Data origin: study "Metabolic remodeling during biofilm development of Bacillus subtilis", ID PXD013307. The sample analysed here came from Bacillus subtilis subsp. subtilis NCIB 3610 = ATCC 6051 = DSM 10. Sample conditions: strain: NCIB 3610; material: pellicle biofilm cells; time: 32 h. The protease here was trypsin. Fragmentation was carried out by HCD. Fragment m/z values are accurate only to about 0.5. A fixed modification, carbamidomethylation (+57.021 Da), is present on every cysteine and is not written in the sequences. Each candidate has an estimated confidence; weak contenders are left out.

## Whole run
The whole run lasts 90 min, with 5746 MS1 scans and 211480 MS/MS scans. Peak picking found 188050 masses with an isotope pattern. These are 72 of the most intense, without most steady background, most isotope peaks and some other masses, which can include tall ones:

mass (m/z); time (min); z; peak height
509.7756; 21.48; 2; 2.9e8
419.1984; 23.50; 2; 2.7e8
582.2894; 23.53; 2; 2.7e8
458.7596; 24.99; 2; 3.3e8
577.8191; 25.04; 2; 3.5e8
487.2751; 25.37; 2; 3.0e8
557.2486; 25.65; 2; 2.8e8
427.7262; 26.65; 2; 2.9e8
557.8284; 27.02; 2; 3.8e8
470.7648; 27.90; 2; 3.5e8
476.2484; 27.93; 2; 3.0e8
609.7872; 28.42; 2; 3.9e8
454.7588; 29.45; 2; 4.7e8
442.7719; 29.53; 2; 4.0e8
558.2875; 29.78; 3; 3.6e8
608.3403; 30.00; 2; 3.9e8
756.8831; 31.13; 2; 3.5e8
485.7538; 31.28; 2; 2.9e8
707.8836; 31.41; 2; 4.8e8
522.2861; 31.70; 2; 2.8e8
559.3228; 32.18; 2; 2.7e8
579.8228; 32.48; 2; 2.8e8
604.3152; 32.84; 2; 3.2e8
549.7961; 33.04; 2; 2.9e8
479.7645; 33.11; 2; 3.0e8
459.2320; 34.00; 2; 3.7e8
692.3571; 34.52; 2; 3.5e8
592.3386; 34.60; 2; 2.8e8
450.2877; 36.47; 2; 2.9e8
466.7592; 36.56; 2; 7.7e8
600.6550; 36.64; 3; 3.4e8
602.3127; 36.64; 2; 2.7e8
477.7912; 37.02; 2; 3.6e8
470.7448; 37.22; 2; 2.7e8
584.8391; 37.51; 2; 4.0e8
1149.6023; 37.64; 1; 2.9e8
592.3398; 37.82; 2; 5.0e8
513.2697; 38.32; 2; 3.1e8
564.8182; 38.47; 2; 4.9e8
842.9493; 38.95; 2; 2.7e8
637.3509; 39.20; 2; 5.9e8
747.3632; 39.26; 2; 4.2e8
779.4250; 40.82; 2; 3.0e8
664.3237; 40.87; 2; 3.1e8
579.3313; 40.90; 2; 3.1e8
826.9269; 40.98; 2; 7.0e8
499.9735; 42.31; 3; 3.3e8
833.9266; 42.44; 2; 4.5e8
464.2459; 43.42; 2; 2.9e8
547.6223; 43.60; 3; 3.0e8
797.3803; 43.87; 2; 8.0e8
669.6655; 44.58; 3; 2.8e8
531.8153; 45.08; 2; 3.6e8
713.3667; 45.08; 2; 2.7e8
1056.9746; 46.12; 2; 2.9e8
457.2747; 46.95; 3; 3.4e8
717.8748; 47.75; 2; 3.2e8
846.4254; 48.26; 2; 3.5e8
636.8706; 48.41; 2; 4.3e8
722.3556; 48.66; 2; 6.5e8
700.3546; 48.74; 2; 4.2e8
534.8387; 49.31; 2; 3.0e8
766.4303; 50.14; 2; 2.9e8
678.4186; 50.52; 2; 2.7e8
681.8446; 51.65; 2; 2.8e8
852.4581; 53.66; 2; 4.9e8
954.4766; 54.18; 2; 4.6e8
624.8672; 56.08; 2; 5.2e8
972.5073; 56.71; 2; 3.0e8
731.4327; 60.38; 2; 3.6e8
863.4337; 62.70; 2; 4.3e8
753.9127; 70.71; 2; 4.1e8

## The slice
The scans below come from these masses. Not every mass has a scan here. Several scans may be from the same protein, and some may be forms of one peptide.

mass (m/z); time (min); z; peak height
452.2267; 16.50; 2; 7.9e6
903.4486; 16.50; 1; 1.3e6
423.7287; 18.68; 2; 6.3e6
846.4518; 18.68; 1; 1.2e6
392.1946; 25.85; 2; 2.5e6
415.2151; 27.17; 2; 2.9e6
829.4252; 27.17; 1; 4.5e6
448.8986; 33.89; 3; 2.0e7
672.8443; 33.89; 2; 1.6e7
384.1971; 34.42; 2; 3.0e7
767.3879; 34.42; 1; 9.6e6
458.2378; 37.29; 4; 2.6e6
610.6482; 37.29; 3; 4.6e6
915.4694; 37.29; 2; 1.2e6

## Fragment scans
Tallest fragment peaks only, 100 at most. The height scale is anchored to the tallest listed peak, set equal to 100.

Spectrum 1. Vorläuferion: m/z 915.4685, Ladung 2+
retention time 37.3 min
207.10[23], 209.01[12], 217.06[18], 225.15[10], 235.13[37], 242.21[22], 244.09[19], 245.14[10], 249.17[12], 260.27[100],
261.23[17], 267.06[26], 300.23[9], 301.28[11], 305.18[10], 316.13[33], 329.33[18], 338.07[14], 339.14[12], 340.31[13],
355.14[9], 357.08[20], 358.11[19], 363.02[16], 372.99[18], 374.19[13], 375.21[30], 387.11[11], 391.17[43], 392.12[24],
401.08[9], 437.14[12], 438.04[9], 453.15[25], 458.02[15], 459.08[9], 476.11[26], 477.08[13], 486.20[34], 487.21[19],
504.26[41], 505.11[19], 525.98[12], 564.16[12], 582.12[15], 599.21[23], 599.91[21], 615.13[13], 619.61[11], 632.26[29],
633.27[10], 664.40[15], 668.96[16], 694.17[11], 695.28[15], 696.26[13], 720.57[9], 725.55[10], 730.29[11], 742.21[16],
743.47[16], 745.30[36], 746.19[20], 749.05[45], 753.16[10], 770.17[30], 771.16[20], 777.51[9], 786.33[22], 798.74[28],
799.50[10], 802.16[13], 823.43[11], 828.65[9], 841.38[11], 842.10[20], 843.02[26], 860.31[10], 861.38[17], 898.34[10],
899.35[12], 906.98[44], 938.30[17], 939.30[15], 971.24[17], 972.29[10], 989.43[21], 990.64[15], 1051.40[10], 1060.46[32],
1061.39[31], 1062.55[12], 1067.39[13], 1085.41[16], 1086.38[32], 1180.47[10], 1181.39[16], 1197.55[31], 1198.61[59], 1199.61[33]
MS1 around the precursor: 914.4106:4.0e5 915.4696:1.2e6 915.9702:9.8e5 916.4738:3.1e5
Annotation: y2 at 260.27, y3 at 375.21, y5 at 632.26, y6 at 745.30, y7 at 860.31, y8 at 989.43, y9 at 1060.46, y10 at 1197.55, y13(2+) at 749.05, y15(2+) at 842.10, b2 at 235.13, b4 at 391.17, b6 at 633.27, b8 at 841.38, b10 at 1085.41, b11 at 1198.61, y2-18 at 242.21, b2-18 at 217.06, b3-18 at 316.13, b8-18 at 823.43, a2 at 207.10, y4 or b5 at 504.26, y6 13C at 746.19, b11 13C at 1199.61
Best match: FSVGIEHAEDLKEDLK
ID confidence: 99%
Other candidates: none in contention
Protein: Cystathionine gamma-synthase/O-acetylhomoserine (thiol)-lyase (metI, O31631)

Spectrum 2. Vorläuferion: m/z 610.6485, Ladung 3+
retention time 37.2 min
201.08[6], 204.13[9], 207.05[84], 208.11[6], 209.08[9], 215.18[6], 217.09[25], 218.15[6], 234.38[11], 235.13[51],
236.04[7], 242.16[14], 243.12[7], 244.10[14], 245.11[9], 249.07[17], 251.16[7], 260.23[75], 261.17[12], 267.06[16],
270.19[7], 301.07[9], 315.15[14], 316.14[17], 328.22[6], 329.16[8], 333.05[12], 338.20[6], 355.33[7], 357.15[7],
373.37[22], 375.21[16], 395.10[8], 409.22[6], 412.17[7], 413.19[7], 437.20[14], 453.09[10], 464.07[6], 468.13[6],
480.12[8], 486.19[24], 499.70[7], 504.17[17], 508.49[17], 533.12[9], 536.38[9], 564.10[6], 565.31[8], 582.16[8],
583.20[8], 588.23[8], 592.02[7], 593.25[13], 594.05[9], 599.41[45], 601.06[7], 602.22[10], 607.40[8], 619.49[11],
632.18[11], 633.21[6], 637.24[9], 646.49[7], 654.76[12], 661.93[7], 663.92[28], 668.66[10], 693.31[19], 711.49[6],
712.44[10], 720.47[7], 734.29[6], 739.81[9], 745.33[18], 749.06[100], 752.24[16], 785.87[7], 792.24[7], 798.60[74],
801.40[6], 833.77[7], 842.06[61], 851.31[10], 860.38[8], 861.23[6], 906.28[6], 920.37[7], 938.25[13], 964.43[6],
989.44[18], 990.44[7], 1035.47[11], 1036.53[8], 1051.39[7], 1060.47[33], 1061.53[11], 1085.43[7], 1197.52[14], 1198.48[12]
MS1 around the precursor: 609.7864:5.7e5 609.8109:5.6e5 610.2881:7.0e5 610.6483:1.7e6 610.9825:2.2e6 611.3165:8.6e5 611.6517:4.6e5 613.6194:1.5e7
Same neutral mass as scan 1, in a different charge state and at about the same time. Recurring here: that scan's y5, y6, y7, y8, y9, y10, y13(2+) and y15(2+).
Annotation: y2 at 260.23, y3 at 375.21, y5 at 632.18, y6 at 745.33, y6(2+) at 373.37, y7 at 860.38, y8 at 989.44, y9 at 1060.47, y10 at 1197.52, y10(2+) at 599.41, y12(2+) at 720.47, y13(2+) at 749.06, y14(2+) at 798.60, y15(2+) at 842.06, b2 at 235.13, b10 at 1085.43, b14(2+) at 785.87, y3-18 at 357.15, y13-18(2+) at 739.81, b2-18 at 217.09, b7-18 at 752.24, b8-18(2+) at 412.17, a2 at 207.05, y4 or b5 at 504.17, b12-18(2+) or y11-18(2+) at 654.76, y11(2+) or b12(2+) at 663.92, y8 13C at 990.44, y9 13C at 1061.53
Best match: FSVGIEHAEDLKEDLK
ID confidence: 99%
Other candidates: none in contention
Protein: Cystathionine gamma-synthase/O-acetylhomoserine (thiol)-lyase (metI, O31631)

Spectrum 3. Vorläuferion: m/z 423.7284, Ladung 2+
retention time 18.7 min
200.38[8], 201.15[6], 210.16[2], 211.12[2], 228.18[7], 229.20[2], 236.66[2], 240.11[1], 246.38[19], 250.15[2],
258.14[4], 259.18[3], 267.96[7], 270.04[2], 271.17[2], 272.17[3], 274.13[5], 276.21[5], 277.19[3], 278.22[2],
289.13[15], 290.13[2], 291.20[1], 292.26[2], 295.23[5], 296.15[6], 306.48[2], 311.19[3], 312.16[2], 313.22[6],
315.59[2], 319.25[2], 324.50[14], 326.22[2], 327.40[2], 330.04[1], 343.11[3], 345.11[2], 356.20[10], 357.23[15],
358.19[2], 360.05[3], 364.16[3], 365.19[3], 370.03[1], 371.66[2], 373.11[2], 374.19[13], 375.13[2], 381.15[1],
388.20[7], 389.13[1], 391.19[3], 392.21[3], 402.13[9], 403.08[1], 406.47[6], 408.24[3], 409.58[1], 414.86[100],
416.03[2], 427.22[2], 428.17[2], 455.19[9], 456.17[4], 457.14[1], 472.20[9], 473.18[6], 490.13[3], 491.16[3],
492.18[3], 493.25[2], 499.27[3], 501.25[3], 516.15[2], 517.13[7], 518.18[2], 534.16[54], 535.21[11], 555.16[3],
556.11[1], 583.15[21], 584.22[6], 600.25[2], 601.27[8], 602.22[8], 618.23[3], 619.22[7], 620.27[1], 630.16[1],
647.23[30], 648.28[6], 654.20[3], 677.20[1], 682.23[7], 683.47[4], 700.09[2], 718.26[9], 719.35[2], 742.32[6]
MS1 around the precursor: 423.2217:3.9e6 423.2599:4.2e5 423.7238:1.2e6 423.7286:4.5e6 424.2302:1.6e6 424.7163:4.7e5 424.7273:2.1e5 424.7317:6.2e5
Annotation: y2 at 246.38, y3 at 374.19, y4 at 534.16, y5 at 647.23, y5(2+) at 324.50, y6 at 718.26, b3 at 313.22, b5 at 601.27, y3-18 at 356.20, y3-17 at 357.23, b3-18 at 295.23, b3-17 at 296.15, b4-18 at 455.19, b5-18 at 583.15, b6-18 at 682.23, parent-18(2+) at 414.86, y3-17 13C at 358.19, y3 13C at 375.13, y4 13C at 535.21, y5 13C at 648.28, y6 13C at 719.35
Best match: QALCQVK
ID confidence: 99%
Other candidates: none in contention
Protein: Cystathionine gamma-synthase/O-acetylhomoserine (thiol)-lyase (metI, O31631)

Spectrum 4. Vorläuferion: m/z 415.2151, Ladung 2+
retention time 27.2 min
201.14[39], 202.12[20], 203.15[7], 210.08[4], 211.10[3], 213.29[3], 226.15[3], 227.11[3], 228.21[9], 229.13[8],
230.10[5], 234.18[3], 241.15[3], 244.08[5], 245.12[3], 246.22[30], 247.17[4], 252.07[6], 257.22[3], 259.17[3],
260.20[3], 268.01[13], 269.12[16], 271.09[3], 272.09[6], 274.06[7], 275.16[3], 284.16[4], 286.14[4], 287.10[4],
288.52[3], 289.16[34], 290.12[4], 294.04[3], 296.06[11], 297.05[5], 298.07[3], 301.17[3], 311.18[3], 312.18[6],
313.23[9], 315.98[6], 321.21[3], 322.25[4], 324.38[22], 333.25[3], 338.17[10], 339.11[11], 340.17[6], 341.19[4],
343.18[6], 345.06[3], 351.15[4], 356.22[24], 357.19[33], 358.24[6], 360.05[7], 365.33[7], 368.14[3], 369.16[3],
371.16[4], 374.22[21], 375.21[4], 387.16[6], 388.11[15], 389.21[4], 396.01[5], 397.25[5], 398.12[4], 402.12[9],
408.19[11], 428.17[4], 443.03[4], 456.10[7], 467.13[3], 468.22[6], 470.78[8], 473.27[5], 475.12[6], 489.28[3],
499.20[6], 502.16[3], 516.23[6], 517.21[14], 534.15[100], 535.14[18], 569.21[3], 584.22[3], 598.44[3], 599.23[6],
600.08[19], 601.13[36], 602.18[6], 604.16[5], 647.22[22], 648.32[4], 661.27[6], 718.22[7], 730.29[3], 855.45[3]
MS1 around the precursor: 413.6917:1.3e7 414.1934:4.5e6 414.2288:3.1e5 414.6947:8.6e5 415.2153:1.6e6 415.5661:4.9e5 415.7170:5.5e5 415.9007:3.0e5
Against scan 3, this peptide measures about 17.03 Da lighter. The peaks in common include that scan's y2, y3, y4, y5 and y5(2+). Shifted by that mass: that scan's b3 to 296.06, b5 to 584.22.
Annotation: y2 at 246.22, y3 at 374.22, y4 at 534.15, y5 at 647.22, y5(2+) at 324.38, b3 at 296.06, b4 at 456.10, b5 at 584.22, y3-18 at 356.22, y4-17 at 517.21, a3 or y4(2+) at 268.01, y3 13C at 375.21, y4 13C at 535.14, y5 13C at 648.32
Best match: (pyro)-QALCQVK
ID confidence: 95%
Other candidates: none in contention
Protein: Cystathionine gamma-synthase/O-acetylhomoserine (thiol)-lyase (metI, O31631)

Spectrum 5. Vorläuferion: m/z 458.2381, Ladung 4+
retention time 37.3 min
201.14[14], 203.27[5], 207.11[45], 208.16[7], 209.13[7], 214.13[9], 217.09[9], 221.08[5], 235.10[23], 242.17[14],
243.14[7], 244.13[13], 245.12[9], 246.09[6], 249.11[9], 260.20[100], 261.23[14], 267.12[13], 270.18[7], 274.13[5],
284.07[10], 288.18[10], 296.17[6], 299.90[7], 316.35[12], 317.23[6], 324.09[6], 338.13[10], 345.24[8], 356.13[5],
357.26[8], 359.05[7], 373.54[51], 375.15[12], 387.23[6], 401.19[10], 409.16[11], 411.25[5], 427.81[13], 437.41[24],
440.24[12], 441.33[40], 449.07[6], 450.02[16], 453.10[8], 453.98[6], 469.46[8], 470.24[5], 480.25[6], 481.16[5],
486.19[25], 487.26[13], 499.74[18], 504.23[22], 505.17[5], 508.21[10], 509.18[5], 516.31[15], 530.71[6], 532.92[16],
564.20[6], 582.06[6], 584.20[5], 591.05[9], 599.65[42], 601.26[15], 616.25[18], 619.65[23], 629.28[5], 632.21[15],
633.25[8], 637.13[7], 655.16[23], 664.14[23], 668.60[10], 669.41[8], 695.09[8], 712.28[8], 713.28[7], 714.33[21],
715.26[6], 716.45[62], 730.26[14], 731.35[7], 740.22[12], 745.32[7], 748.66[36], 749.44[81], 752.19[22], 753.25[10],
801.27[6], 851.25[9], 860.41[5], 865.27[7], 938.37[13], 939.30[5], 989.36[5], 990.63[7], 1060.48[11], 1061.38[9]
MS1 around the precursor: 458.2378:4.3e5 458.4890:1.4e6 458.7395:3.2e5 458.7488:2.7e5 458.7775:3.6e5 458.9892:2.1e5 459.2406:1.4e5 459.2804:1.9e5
Same neutral mass as scan 2, at another charge and at about the same time. Shared peaks include scan 2's b2, y2, y3, y5, y6(2+), y7, y9 and y13(2+).
Annotation: y2 at 260.20, y3 at 375.15, y5 at 632.21, y6(2+) at 373.54, y7 at 860.41, y9 at 1060.48, y9(2+) at 530.71, y13(2+) at 748.66, y14(3+) at 532.92, b2 at 235.10, y2-18 at 242.17, y3-18 at 357.26, b2-18 at 217.09, a2 at 207.11, y4 or b5 at 504.23, b11(2+) or y10(2+) at 599.65, y11(2+) or b12(2+) at 664.14, y9 13C at 1061.38
Best match: FSVGIEHAEDLKEDLK
ID confidence: 99%
Other candidates: none in contention
Protein: Cystathionine gamma-synthase/O-acetylhomoserine (thiol)-lyase (metI, O31631)

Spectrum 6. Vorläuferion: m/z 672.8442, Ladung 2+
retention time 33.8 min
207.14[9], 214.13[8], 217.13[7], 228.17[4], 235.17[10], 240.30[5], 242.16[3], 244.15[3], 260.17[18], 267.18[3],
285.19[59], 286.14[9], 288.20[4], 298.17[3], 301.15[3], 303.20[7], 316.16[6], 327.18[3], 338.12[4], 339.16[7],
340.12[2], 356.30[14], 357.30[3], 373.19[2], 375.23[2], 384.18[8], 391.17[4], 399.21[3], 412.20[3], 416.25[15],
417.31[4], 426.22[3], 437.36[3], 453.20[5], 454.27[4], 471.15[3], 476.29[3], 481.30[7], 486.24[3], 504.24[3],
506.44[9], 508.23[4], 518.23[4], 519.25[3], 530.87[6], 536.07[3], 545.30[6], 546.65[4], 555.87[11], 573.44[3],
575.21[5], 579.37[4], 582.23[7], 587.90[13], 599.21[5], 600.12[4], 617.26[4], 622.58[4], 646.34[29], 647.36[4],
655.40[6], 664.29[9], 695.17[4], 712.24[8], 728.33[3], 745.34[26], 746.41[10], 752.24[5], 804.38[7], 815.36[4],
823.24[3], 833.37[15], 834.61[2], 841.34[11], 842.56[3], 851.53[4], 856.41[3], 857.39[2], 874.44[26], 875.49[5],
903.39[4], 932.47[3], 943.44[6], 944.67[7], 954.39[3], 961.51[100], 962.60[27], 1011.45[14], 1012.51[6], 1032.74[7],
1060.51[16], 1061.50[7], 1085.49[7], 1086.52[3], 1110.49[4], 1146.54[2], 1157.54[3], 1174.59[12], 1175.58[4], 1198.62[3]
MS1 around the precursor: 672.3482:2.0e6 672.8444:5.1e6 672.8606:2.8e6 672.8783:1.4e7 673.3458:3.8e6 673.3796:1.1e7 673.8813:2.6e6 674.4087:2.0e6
Relative to scan 1, the neutral mass is about 485.25 Da lighter. Shared peaks include scan 1's b2, b4, b10, b11, y2 and y3. Moved by the same mass, divided by the ion's charge: that scan's y9 to 575.21 (y5 here), y10 to 712.24 (y6 here), y13(2+) to 506.44 (y9(2+) here).
Annotation: y2 at 260.17, y3 at 375.23, y5 at 575.21, y6 at 712.24, y8 at 954.39, y9 at 1011.45, y9(2+) at 506.44, y10 at 1110.49, y10(2+) at 555.87, b2 at 235.17, b4 at 391.17, b10 at 1085.49, b11 at 1198.62, y2-18 at 242.16, b2-18 at 217.13, b3-18 at 316.16, b4-18 at 373.19, b7-18 at 752.24, a2 at 207.14, a5 at 476.29, y7 or b8 at 841.34, y9 13C at 1012.51, b10 13C at 1086.52
Best match: FSVGIEHAEDLK
ID confidence: 99%
Other candidates: none in contention
Protein: Cystathionine gamma-synthase/O-acetylhomoserine (thiol)-lyase (metI, O31631)

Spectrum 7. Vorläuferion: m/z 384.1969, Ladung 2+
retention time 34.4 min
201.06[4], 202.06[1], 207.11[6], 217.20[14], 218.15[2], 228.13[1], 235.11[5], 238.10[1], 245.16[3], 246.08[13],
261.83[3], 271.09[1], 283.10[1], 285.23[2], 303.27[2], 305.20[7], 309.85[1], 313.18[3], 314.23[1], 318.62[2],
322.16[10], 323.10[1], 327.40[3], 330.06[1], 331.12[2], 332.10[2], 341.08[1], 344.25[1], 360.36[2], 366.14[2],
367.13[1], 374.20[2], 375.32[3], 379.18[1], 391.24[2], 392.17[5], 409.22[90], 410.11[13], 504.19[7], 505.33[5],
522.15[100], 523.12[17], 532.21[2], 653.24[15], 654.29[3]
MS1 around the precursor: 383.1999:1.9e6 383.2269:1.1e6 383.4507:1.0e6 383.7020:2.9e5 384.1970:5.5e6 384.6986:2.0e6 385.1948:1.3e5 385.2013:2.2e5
Annotation: y2 at 322.16, y3 at 409.22, y4 at 522.15, y4(2+) at 261.83, y5 at 653.24, b3 at 246.08, y2-17 at 305.20, y3-17 at 392.17, y4-18 at 504.19, a4 at 331.12, parent-18(2+) at 375.32, y3 13C at 410.11, y4 13C at 523.12, y5 13C at 654.29
Best match: GGMLSFR
ID confidence: 95%
Other candidates: none in contention
Protein: Cystathionine gamma-synthase/O-acetylhomoserine (thiol)-lyase (metI, O31631)

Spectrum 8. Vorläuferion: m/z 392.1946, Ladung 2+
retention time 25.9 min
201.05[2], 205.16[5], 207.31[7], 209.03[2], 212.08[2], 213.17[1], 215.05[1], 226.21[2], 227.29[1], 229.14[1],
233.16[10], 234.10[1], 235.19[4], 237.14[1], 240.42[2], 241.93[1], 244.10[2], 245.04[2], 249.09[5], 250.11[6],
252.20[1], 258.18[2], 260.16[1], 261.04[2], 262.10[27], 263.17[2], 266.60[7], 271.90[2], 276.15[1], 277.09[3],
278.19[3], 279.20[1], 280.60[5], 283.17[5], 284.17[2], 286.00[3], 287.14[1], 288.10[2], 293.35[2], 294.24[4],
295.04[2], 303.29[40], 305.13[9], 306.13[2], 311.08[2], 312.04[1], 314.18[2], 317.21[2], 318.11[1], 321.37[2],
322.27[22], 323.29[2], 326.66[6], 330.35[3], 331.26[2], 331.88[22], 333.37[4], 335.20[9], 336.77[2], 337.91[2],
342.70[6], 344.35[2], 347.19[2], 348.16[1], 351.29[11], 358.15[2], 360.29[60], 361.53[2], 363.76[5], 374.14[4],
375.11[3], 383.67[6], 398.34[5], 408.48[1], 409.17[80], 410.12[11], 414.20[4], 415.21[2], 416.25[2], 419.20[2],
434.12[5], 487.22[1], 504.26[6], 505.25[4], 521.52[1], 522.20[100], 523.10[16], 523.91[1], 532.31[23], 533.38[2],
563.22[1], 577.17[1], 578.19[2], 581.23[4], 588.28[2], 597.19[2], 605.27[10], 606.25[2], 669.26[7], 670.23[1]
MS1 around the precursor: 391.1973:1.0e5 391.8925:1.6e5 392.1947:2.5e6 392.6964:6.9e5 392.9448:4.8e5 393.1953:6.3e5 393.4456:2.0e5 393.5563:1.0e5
Relative to scan 7, this peptide measures about 16.00 Da heavier. The peaks in common include that scan's y2, y3 and y4. Moved by the same mass: that scan's b3 to 262.10, y5 to 669.26.
Annotation: y2 at 322.27, y3 at 409.17, y4 at 522.20, y5 at 669.26, y5(2+) at 335.20, b3 at 262.10, y2-17 at 305.13, y4-18 at 504.26, y3 13C at 410.12, y4 13C at 523.10, y5 13C at 670.23
Best match: GGM(ox)LSFR
ID confidence: 98%
Other candidates: none in contention
Protein: Cystathionine gamma-synthase/O-acetylhomoserine (thiol)-lyase (metI, O31631)

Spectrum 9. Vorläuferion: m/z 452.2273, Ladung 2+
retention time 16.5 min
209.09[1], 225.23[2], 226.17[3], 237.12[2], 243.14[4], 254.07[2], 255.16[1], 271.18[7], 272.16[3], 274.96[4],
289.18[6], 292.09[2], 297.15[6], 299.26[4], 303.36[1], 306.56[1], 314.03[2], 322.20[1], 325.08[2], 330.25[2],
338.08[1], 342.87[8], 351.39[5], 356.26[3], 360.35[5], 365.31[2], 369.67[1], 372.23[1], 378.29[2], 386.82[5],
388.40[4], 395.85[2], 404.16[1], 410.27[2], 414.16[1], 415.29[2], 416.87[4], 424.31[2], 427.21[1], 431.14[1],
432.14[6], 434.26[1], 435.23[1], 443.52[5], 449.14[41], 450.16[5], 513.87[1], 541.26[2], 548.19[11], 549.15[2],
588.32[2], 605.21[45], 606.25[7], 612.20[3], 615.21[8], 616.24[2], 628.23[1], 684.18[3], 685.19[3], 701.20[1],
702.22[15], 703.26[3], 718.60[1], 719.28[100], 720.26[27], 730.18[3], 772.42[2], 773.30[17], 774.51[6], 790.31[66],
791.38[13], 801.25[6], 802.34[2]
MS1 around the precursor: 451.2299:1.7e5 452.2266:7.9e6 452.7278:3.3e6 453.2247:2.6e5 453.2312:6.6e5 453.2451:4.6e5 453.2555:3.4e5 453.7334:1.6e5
Annotation: y2 at 289.18, y3 at 449.14, y4 at 548.19, y5 at 605.21, y6 at 719.28, y7 at 790.31, b3 at 299.26, b4 at 356.26, b6 at 615.21, y3-17 at 432.14, y6-17 at 702.22, y7-17 at 773.30, y3 13C at 450.16, y4 13C at 549.15, y5 13C at 606.25, b6 13C at 616.24, y6-17 13C at 703.26, y6 13C at 720.26, y7 13C at 791.38
Best match: IANGVCNR
ID confidence: 99%
Other candidates: none in contention
Protein: Cystathionine gamma-synthase/O-acetylhomoserine (thiol)-lyase (metI, O31631)

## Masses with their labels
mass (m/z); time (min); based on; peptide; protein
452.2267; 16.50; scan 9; IANGVCNR; metI
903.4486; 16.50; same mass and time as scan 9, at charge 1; IANGVCNR; metI
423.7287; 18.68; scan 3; QALCQVK; metI
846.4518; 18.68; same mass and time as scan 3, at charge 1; QALCQVK; metI
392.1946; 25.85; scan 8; GGM(ox)LSFR; metI
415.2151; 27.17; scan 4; (pyro)-QALCQVK; metI
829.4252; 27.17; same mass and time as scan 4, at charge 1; (pyro)-QALCQVK; metI
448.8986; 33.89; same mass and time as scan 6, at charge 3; FSVGIEHAEDLK; metI
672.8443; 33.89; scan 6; FSVGIEHAEDLK; metI
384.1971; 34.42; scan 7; GGMLSFR; metI
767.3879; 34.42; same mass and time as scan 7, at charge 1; GGMLSFR; metI
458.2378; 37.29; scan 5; FSVGIEHAEDLKEDLK; metI
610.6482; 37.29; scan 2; FSVGIEHAEDLKEDLK; metI
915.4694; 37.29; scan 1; FSVGIEHAEDLKEDLK; metI

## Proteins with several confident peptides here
- Scans 1, 2, 3, 4, 5, 6, 7, 8 and 9: 5 peptides of Cystathionine gamma-synthase/O-acetylhomoserine (thiol)-lyase (metI, O31631). These scans cover residues 280-286, 333-340 and 344-366 of its 373 residues.